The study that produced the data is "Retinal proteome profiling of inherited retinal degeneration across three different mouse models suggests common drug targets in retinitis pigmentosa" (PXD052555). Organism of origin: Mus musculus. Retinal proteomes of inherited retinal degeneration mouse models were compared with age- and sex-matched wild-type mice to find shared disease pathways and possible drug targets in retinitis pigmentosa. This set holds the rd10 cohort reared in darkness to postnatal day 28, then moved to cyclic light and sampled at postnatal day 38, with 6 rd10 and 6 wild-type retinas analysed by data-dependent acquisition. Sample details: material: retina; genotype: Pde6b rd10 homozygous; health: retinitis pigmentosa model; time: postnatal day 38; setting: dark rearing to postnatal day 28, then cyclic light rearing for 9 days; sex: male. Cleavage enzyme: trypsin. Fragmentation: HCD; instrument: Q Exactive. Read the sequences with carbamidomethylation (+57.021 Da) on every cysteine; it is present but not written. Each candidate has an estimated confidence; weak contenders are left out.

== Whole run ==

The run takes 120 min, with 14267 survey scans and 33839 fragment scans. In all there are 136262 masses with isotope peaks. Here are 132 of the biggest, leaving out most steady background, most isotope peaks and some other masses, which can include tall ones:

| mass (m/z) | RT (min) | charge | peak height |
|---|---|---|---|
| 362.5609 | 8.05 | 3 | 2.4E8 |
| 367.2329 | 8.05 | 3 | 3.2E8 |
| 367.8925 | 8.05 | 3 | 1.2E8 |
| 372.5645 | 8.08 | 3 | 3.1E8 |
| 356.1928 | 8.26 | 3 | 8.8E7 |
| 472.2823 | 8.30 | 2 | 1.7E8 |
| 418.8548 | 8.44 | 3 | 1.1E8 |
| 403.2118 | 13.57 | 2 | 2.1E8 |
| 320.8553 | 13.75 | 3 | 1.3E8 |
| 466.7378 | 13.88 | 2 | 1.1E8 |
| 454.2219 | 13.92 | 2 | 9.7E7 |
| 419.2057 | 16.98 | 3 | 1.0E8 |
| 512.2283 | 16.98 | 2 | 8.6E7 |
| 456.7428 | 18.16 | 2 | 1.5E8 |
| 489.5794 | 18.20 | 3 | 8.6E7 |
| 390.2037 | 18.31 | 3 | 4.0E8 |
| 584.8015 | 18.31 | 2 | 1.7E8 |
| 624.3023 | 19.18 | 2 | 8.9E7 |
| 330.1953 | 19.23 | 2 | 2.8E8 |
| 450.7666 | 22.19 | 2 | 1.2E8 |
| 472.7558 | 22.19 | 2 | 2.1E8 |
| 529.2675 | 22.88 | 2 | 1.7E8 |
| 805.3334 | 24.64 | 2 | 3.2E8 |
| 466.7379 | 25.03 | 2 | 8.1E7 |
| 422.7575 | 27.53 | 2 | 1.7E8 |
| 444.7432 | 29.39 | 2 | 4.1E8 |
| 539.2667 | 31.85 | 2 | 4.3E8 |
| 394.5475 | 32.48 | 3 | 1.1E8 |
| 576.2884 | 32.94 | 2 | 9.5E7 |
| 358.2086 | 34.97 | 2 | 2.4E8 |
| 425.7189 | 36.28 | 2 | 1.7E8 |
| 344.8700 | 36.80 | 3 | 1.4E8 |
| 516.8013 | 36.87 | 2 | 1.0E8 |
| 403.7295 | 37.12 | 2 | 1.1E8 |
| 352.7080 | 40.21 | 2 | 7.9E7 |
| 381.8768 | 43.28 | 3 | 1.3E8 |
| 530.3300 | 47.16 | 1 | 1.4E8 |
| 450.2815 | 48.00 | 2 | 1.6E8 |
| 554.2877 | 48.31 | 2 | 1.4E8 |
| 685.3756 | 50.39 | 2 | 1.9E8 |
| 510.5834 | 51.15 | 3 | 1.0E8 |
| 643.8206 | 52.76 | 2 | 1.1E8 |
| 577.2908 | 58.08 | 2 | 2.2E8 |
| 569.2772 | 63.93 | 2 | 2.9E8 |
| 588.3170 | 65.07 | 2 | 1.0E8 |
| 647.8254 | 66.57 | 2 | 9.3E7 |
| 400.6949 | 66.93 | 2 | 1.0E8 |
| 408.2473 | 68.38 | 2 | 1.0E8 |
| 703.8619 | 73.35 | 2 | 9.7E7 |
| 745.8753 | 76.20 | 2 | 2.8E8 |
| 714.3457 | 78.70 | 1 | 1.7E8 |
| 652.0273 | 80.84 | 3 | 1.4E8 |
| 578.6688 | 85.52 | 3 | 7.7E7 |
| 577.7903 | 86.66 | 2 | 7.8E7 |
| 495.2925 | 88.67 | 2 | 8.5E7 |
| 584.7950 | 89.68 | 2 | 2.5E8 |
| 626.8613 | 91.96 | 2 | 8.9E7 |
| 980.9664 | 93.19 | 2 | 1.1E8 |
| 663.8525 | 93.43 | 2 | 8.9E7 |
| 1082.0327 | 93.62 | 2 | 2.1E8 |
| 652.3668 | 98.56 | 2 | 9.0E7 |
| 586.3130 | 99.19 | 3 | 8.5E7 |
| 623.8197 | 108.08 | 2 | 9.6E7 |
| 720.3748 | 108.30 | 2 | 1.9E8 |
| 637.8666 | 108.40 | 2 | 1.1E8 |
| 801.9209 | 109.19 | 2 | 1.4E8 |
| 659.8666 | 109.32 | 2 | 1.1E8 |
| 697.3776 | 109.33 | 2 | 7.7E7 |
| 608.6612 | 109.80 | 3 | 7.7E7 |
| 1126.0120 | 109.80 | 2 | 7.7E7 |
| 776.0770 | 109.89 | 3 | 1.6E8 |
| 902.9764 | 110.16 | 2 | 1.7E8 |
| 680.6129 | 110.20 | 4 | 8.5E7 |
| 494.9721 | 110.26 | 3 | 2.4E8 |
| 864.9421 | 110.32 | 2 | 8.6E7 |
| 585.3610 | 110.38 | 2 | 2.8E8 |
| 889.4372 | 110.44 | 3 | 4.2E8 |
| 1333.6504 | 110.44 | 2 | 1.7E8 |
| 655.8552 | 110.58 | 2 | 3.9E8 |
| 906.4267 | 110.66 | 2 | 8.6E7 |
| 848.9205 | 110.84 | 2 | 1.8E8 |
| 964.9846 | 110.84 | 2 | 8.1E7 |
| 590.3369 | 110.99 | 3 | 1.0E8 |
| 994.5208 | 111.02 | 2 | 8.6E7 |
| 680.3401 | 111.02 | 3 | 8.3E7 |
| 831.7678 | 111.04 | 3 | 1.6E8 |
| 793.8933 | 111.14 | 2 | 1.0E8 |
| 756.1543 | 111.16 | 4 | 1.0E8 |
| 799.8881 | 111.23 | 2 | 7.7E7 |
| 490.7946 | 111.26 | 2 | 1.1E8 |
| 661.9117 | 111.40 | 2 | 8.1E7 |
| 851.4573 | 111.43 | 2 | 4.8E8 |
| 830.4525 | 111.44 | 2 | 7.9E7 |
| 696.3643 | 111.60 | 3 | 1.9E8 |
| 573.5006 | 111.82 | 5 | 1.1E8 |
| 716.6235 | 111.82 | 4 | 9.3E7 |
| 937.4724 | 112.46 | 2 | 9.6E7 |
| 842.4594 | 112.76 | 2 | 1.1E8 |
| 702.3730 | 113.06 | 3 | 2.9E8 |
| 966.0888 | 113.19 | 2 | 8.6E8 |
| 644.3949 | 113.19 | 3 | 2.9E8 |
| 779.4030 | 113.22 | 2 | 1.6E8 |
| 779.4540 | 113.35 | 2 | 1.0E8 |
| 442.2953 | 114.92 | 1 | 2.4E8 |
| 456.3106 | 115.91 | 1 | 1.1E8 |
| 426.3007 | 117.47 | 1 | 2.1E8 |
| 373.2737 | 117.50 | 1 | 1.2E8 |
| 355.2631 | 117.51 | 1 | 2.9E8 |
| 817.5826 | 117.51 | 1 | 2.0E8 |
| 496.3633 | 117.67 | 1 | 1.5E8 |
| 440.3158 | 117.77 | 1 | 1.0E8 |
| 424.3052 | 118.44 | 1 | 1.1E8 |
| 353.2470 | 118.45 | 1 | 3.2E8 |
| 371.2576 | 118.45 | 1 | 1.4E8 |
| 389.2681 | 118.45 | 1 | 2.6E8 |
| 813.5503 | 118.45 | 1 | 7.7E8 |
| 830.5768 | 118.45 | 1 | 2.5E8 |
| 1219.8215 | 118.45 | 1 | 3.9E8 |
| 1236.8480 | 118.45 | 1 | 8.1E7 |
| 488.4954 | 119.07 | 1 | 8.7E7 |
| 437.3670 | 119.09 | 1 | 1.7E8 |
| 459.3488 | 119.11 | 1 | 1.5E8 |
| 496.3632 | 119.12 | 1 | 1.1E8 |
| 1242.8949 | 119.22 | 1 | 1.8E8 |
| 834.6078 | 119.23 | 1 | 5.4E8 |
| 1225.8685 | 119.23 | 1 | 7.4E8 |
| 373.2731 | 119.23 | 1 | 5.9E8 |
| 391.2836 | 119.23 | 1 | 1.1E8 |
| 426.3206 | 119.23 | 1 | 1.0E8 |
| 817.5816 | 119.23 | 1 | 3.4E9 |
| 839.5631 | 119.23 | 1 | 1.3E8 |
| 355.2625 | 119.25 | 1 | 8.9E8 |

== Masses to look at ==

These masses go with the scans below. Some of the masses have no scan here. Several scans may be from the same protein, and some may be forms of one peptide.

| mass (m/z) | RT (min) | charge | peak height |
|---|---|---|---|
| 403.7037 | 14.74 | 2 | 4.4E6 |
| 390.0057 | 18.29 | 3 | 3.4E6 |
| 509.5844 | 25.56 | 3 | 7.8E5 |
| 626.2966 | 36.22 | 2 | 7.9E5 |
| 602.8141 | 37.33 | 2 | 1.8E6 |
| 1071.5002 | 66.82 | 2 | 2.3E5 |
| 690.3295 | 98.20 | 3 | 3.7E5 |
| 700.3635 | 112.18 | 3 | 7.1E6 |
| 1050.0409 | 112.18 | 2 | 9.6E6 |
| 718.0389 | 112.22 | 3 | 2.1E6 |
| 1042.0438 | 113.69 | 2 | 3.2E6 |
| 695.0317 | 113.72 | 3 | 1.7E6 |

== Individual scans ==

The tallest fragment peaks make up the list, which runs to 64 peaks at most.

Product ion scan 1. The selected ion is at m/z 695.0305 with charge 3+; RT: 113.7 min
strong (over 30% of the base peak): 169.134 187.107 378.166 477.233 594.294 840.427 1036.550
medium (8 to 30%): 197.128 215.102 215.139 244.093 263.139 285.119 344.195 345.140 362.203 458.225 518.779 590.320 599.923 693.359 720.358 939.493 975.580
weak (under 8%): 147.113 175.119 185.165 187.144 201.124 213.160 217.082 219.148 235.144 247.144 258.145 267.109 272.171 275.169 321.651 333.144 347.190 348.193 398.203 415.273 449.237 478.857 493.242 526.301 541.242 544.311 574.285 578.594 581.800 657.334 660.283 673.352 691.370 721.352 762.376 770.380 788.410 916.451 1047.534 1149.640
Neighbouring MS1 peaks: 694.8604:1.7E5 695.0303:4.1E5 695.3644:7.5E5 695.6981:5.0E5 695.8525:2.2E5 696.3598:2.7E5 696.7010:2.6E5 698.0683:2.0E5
Fragment matches: [(147.113, "y(1)+ +K"), (275.169, "y(2)+ +Q"), (362.203, "y(3)+ +S"), (493.242, "y(4)+ +M"), (594.294, "y(5)+ +T"), (693.359, "y(6)+ +V"), (840.427, "y(7)+ +F"), (939.493, "y(8)+ +V"), (1036.550, "y(9)+ +P"), (518.779, "y(9)++"), (1149.640, "y(10)+ +I"), (215.102, "b(2)+ +DV"), (378.166, "b(3)+ +Y"), (477.233, "b(4)+ +V"), (590.320, "b(5)+ +I"), (691.370, "b(6)+ +T"), (1047.534, "b(9)+ +DQI"), (258.145, "y(2)-NH3+"), (344.195, "y(3)-H2O+"), (673.352, "b(6)-H2O+"), (916.451, "b(8)-H2O+"), (187.107, "a(2)+"), (449.237, "a(4)+"), (169.134, "internal-PV-CO"), (185.165, "internal-VI-CO"), (187.144, "internal-IT-CO"), (197.128, "internal-PV"), (201.124, "internal-VT"), (213.160, "internal-VI"), (215.139, "internal-IT"), (217.082, "internal-TD"), (219.148, "internal-VF-CO"), (235.144, "internal-VY-CO"), (244.093, "internal-DQ"), (247.144, "internal-VF"), (263.139, "internal-VY"), (345.140, "internal-TDQ"), (348.193, "internal-FVT"), (458.225, "internal-ITDQ"), (544.311, "internal-PVFVT")]
Candidates: {"DVYVITDQIPVFVTMSQK": 0.99}

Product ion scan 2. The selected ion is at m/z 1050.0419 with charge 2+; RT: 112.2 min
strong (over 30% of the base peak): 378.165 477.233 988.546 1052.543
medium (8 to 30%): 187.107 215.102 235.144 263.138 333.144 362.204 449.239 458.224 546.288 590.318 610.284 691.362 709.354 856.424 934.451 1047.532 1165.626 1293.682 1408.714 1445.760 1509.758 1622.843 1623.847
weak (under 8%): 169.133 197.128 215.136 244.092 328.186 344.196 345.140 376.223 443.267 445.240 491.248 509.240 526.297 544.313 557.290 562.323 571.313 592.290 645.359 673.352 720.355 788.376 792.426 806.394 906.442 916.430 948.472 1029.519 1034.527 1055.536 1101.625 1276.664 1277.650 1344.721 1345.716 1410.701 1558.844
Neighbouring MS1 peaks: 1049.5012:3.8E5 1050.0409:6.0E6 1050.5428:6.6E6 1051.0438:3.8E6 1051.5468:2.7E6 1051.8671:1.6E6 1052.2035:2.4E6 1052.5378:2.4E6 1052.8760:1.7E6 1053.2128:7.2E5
Relative to scan 1, this peptide measures about 16.00 Da heavier. The peaks in common include that scan's b(2)+, b(3)+, b(4)+, b(5)+, b(6)+, b(9)+ and y(3)+. Shifted by that mass: that scan's y(4)+ to 509.240, y(5)+ to 610.284, y(6)+ to 709.354, y(7)+ to 856.424, y(9)+ to 1052.543.
Fragment matches: [(362.204, "y(3)+ +SQK"), (509.240, "y(4)+ +M[+15.9949]"), (610.284, "y(5)+ +T"), (709.354, "y(6)+ +V"), (856.424, "y(7)+ +F"), (1052.543, "y(9)+ +PV"), (1165.626, "y(10)+ +I"), (1293.682, "y(11)+ +Q"), (1408.714, "y(12)+ +D"), (1509.758, "y(13)+ +T"), (1622.843, "y(14)+ +I"), (215.102, "b(2)+ +DV"), (378.165, "b(3)+ +Y"), (477.233, "b(4)+ +V"), (590.318, "b(5)+ +I"), (691.362, "b(6)+ +T"), (806.394, "b(7)+ +D"), (934.451, "b(8)+ +Q"), (1047.532, "b(9)+ +I"), (344.196, "y(3)-H2O+"), (445.240, "y(4)-CH4SO+"), (546.288, "y(5)-CH4SO+"), (645.359, "y(6)-CH4SO+"), (792.426, "y(7)-CH4SO+"), (988.546, "y(9)-CH4SO+"), (1034.527, "y(9)-H2O+"), (1101.625, "y(10)-CH4SO+"), (1276.664, "y(11)-NH3+"), (1344.721, "y(12)-CH4SO+"), (1445.760, "y(13)-CH4SO+"), (1558.844, "y(14)-CH4SO+"), (673.352, "b(6)-H2O+"), (788.376, "b(7)-H2O+"), (1029.519, "b(9)-H2O+"), (187.107, "a(2)+"), (449.239, "a(4)+"), (562.323, "a(5)+"), (169.133, "internal-PV-CO"), (197.128, "internal-PV"), (235.144, "internal-VY-CO"), (244.092, "internal-DQ"), (263.138, "internal-VY"), (345.140, "internal-TDQ"), (376.223, "internal-YVI"), (443.267, "internal-PVFV"), (458.224, "internal-ITDQ"), (544.313, "internal-PVFVT"), (1345.716, "y(12)-CH4SO+ iso1"), (1623.847, "y(14)+ iso1")]
Candidates: {"DVYVITDQIPVFVTM[+15.9949]SQK": 0.99}

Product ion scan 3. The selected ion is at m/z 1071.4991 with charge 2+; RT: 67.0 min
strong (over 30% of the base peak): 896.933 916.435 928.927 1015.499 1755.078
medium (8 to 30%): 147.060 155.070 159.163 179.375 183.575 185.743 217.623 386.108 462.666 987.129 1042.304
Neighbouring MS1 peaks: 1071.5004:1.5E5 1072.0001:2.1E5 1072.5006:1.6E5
Fragment matches: [(916.435, "y(9)+"), (1015.499, "y(10)+ +V"), (928.927, "y(17)++"), (896.933, "y(17)-CH4SO++")]
Candidates: {"DVAPPM[+15.9949]EEEIVPGNDTTSPK": 0.60}

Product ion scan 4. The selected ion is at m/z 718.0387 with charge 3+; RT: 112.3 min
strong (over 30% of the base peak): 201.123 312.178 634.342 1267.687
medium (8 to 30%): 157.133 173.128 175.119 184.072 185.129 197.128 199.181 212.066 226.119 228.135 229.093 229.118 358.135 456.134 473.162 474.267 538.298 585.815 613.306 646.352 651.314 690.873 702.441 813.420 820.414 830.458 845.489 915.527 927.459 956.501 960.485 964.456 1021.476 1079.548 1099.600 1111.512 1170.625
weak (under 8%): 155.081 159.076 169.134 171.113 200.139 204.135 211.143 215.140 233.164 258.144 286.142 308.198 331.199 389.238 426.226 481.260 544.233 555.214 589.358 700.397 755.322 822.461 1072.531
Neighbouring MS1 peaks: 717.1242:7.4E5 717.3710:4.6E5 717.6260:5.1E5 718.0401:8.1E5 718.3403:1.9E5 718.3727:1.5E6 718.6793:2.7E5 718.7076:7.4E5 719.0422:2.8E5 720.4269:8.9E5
Fragment matches: [(175.119, "y(1)+ +R"), (312.178, "y(2)+ +H"), (613.306, "y(5)+ +SVD"), (813.420, "y(7)+ +TV"), (960.485, "y(8)+ +F"), (1170.625, "y(10)+ +PL"), (585.815, "y(10)++"), (1267.687, "y(11)+ +P"), (634.342, "y(11)++"), (229.093, "b(2)+ +NN"), (358.135, "b(3)+ +E"), (473.162, "b(4)+ +D"), (212.066, "b(2)-NH3+"), (456.134, "b(4)-NH3+"), (755.322, "b(7)-NH3+"), (173.128, "internal-SI-CO"), (201.123, "internal-SI"), (211.143, "internal-IP"), (308.198, "internal-IPP")]
Candidates: {"NNEDVSIIPPLFTVSVDHR": 0.99}

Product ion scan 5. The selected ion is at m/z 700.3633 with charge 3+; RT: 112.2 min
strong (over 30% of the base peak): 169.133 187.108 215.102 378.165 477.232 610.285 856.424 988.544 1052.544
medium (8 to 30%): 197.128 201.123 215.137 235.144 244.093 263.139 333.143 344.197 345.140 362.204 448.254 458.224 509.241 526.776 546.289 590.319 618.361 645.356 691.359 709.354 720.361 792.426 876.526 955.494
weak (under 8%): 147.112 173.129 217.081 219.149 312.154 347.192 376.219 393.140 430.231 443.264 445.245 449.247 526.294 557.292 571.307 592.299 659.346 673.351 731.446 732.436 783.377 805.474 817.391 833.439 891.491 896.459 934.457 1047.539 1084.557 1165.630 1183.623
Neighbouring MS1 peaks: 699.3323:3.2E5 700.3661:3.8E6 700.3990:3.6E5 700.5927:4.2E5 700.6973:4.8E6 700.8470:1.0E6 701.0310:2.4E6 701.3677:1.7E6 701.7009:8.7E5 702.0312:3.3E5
Same neutral mass as scan 2, at another charge and at about the same time. The peaks in common include scan 2's b(9)+, y(3)+, y(4)+, y(5)+, y(6)+, y(7)+, y(9)+ and y(10)+.
Fragment matches: [(147.112, "y(1)+ +K"), (362.204, "y(3)+ +SQ"), (509.241, "y(4)+ +M[+15.9949]"), (610.285, "y(5)+ +T"), (709.354, "y(6)+ +V"), (856.424, "y(7)+ +F"), (955.494, "y(8)+ +V"), (1052.544, "y(9)+ +P"), (526.776, "y(9)++"), (1165.630, "y(10)+ +I"), (215.102, "b(2)+ +DV"), (378.165, "b(3)+ +Y"), (477.232, "b(4)+ +V"), (590.319, "b(5)+ +I"), (691.359, "b(6)+ +T"), (934.457, "b(8)+ +DQ"), (1047.539, "b(9)+ +I"), (344.197, "y(3)-H2O+"), (546.289, "y(5)-CH4SO+"), (645.356, "y(6)-CH4SO+"), (792.426, "y(7)-CH4SO+"), (891.491, "y(8)-CH4SO+"), (988.544, "y(9)-CH4SO+"), (673.351, "b(6)-H2O+"), (187.108, "a(2)+"), (169.133, "internal-PV-CO"), (173.129, "internal-VT-CO"), (197.128, "internal-PV"), (201.123, "internal-VT"), (215.137, "internal-IT"), (217.081, "internal-TD"), (235.144, "internal-VY-CO"), (244.093, "internal-DQ"), (263.139, "internal-VY"), (345.140, "internal-TDQ"), (443.264, "internal-PVFV"), (458.224, "internal-ITDQ")]
Candidates: {"DVYVITDQIPVFVTM[+15.9949]SQK": 0.99}

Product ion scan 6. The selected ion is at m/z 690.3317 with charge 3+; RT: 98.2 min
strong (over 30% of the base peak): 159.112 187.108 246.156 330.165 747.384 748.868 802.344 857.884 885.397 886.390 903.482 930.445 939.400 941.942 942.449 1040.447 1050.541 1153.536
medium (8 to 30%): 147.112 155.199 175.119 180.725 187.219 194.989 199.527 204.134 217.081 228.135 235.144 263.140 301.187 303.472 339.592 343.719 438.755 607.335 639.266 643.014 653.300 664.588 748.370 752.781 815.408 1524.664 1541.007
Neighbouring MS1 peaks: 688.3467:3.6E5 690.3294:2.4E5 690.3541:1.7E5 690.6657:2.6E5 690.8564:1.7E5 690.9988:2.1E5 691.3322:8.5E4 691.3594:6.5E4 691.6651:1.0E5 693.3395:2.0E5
Fragment matches: [(175.119, "y(1)+ +R"), (246.156, "y(2)+ +A"), (639.266, "y(5)+ +YDD"), (802.344, "y(6)+ +Y"), (939.400, "y(7)+ +H"), (1040.447, "y(8)+ +T"), (1153.536, "y(9)+ +L"), (748.370, "y(12)++ +TQL"), (885.397, "y(15)++ +GGC"), (941.942, "y(16)++ +I"), (187.108, "b(2)+ +SV"), (159.112, "a(2)+"), (228.135, "internal-IGG"), (748.868, "y(12)++ iso1"), (942.449, "y(16)++ iso1")]
Candidates: {"SVIGGCTQLLTHYYDDAR": 0.99}

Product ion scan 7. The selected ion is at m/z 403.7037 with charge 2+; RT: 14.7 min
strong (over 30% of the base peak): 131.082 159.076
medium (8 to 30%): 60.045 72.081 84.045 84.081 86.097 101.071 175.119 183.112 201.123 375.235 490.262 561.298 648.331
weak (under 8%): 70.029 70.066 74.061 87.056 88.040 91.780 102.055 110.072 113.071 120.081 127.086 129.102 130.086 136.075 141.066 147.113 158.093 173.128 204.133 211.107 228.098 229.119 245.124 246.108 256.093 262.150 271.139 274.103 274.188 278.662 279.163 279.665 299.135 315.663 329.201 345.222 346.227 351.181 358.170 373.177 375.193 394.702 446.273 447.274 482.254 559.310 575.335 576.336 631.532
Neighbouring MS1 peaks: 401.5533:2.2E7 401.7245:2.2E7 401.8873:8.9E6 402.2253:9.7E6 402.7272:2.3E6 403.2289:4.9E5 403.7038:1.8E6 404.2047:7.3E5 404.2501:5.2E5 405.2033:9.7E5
Fragment matches: [(175.119, "y(1)+ +R"), (262.150, "y(2)+ +S"), (375.235, "y(3)+ +L"), (490.262, "y(4)+ +D"), (561.298, "y(5)+ +A"), (648.331, "y(6)+ +S"), (159.076, "b(2)+ +SA"), (246.108, "b(3)+ +S"), (158.093, "y(1)-NH3+"), (245.124, "y(2)-NH3+"), (315.663, "y(6)-H2O++"), (351.181, "y(7)-H2O++"), (141.066, "b(2)-H2O+"), (228.098, "b(3)-H2O+"), (299.135, "b(4)-H2O+"), (60.045, "a(1)+"), (131.082, "a(2)+"), (394.702, "prec-H2O++"), (173.128, "internal-LS-CO"), (183.112, "internal-LS-H2O"), (201.123, "internal-LS"), (229.119, "internal-DL"), (256.093, "internal-SAD-H2O"), (274.103, "internal-SAD"), (86.097, "immonium L/I"), (88.040, "immonium D")]
Candidates: {"SASADLSR": 0.99}

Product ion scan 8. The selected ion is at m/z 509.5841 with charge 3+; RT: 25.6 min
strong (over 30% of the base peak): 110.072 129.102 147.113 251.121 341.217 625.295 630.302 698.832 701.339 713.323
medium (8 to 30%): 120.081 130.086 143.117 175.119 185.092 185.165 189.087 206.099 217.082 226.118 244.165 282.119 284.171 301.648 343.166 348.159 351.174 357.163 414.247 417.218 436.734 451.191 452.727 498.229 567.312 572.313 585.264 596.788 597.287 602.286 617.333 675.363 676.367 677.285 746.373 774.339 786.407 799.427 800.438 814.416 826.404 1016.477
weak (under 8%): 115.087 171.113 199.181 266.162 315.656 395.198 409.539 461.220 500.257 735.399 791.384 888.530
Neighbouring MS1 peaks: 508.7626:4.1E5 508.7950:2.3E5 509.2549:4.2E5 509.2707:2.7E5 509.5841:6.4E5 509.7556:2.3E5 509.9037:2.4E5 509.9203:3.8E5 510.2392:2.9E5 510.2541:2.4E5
Fragment matches: [(147.113, "y(1)+ +K"), (284.171, "y(2)+ +H"), (630.302, "y(5)+ +SMQ"), (315.656, "y(5)++"), (701.339, "y(6)+ +A"), (351.174, "y(6)++"), (814.416, "y(7)+ +L"), (498.229, "b(4)+"), (585.264, "b(5)+ +S"), (713.323, "b(6)+ +Q"), (357.163, "b(6)++"), (826.404, "b(7)+ +L"), (129.102, "y(1)-H2O+"), (130.086, "y(1)-NH3+"), (266.162, "y(2)-H2O+"), (348.159, "b(6)-H2O++"), (110.072, "immonium H")]
Candidates: {"PREDSQLASMQHK": 0.99}

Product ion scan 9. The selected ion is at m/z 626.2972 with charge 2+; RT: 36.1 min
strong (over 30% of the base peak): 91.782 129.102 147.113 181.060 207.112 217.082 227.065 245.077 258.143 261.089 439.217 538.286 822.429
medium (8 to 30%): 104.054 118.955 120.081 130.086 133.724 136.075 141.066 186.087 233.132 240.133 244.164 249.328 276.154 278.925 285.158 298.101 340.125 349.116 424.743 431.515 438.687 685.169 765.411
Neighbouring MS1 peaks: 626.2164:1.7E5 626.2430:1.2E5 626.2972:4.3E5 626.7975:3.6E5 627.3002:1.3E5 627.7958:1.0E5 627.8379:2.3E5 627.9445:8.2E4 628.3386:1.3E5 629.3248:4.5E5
Fragment matches: [(147.113, "y(1)+ +K"), (276.154, "y(2)+ +E"), (439.217, "y(3)+ +Y"), (538.286, "y(4)+ +V"), (765.411, "y(6)+ +NI"), (822.429, "y(7)+ +G"), (245.077, "b(2)+ +ED"), (129.102, "y(1)-H2O+"), (130.086, "y(1)-NH3+"), (258.143, "y(2)-H2O+"), (227.065, "b(2)-H2O+"), (298.101, "b(3)-H2O+"), (217.082, "a(2)+"), (186.087, "internal-AN"), (136.075, "immonium Y")]
Candidates: {"EDANGNIVYEK": 0.99}

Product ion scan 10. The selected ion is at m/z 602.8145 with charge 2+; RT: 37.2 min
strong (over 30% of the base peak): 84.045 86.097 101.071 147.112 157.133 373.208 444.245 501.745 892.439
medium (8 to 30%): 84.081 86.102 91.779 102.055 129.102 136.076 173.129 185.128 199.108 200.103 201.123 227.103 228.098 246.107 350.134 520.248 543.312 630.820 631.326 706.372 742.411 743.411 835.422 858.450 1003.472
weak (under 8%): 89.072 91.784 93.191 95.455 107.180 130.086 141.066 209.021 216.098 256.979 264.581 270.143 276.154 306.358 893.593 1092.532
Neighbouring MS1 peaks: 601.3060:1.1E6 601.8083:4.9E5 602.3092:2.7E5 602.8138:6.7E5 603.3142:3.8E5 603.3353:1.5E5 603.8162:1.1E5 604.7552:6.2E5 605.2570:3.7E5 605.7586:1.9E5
Fragment matches: [(147.112, "y(1)+ +K"), (276.154, "y(2)+ +E"), (373.208, "y(3)+ +P"), (444.245, "y(4)+ +A"), (543.312, "y(5)+ +V"), (706.372, "y(6)+ +Y"), (835.422, "y(7)+ +E"), (892.439, "y(8)+ +G"), (185.128, "b(2)+ +LA"), (129.102, "y(1)-H2O+"), (130.086, "y(1)-NH3+"), (1003.472, "y(9)-NH3+"), (501.745, "y(9)-H2O++"), (157.133, "a(2)+"), (199.108, "internal-PE-CO"), (200.103, "internal-AQ"), (227.103, "internal-PE"), (350.134, "internal-GEY"), (84.045, "immonium E-H2O"), (84.081, "immonium K-NH3"), (86.097, "immonium L/I"), (101.071, "immonium Q"), (102.055, "immonium E"), (136.076, "immonium Y")]
Candidates: {"LAQGEYVAPEK": 0.99}

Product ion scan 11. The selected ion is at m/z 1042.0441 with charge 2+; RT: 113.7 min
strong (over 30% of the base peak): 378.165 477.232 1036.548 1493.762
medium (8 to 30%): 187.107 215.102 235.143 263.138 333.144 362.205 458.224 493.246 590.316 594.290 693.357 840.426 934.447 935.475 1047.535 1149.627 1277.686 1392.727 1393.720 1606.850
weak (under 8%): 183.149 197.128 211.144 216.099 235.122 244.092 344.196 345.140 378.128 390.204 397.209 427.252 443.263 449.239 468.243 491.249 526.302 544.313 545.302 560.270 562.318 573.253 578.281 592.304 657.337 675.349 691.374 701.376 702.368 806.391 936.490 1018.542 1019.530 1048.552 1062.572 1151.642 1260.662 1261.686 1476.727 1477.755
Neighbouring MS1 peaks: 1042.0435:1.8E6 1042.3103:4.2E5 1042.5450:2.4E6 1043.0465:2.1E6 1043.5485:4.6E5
The same neutral mass as scan 1, in a different charge state and at about the same time. Shared peaks include scan 1's b(9)+, y(3)+, y(4)+, y(5)+, y(6)+, y(7)+, y(9)+ and y(10)+.
Fragment matches: [(362.205, "y(3)+ +SQK"), (493.246, "y(4)+ +M"), (594.290, "y(5)+ +T"), (693.357, "y(6)+ +V"), (840.426, "y(7)+ +F"), (1036.548, "y(9)+ +PV"), (1149.627, "y(10)+ +I"), (1277.686, "y(11)+ +Q"), (1392.727, "y(12)+ +D"), (1493.762, "y(13)+ +T"), (1606.850, "y(14)+ +I"), (215.102, "b(2)+ +DV"), (378.165, "b(3)+ +Y"), (477.232, "b(4)+ +V"), (590.316, "b(5)+ +I"), (691.374, "b(6)+ +T"), (806.391, "b(7)+ +D"), (934.447, "b(8)+ +Q"), (1047.535, "b(9)+ +I"), (344.196, "y(3)-H2O+"), (675.349, "y(6)-H2O+"), (1018.542, "y(9)-H2O+"), (1019.530, "y(9)-NH3+"), (1260.662, "y(11)-NH3+"), (1476.727, "y(13)-NH3+"), (187.107, "a(2)+"), (449.239, "a(4)+"), (562.318, "a(5)+"), (183.149, "internal-IP-CO"), (197.128, "internal-PV"), (211.144, "internal-IP"), (216.099, "internal-SQ"), (235.143, "internal-VY-CO"), (244.092, "internal-DQ"), (263.138, "internal-VY"), (345.140, "internal-TDQ"), (443.263, "internal-PVFV"), (458.224, "internal-ITDQ"), (544.313, "internal-PVFVT"), (1393.720, "y(12)+ iso1")]
Candidates: {"DVYVITDQIPVFVTMSQK": 0.99}

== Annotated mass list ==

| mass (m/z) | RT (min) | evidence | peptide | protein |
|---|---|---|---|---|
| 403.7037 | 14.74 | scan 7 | SASADLSR | Map4 |
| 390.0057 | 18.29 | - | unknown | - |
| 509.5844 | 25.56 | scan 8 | PREDSQLASMQHK | Map4 |
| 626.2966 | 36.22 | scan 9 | EDANGNIVYEK | Gpnmb |
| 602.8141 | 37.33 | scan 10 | LAQGEYVAPEK | Acsl6 |
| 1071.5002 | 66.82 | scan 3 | DVAPPM[+15.9949]EEEIVPGNDTTSPK (uncertain) | Map4, if the peptide is right |
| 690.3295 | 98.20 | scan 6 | SVIGGCTQLLTHYYDDAR | Acsl6 |
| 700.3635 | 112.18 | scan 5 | DVYVITDQIPVFVTM[+15.9949]SQK | Gpnmb |
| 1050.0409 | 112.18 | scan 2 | DVYVITDQIPVFVTM[+15.9949]SQK | Gpnmb |
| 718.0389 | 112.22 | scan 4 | NNEDVSIIPPLFTVSVDHR | Ssr4 |
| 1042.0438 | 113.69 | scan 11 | DVYVITDQIPVFVTMSQK | Gpnmb |
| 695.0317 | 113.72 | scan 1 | DVYVITDQIPVFVTMSQK | Gpnmb |

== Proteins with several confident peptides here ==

- Scans 1, 2, 5, 9 and 11: 2 peptides of Transmembrane glycoprotein NMB (Gpnmb, Q99P91). These scans cover residues 108-118 and 228-245 of its 574 residues.
- Scans 6 and 10: 2 peptides of Long-chain-fatty-acid--CoA ligase 6 (Acsl6, Q91WC3). These scans cover residues 73-90 and 562-572 of its 697 residues.
- Scans 7 and 8: 2 peptides of Microtubule-associated protein 4 (Map4, P27546). These scans cover residues 575-587 and 826-833 of its 1125 residues. Scan 3 may belong here too.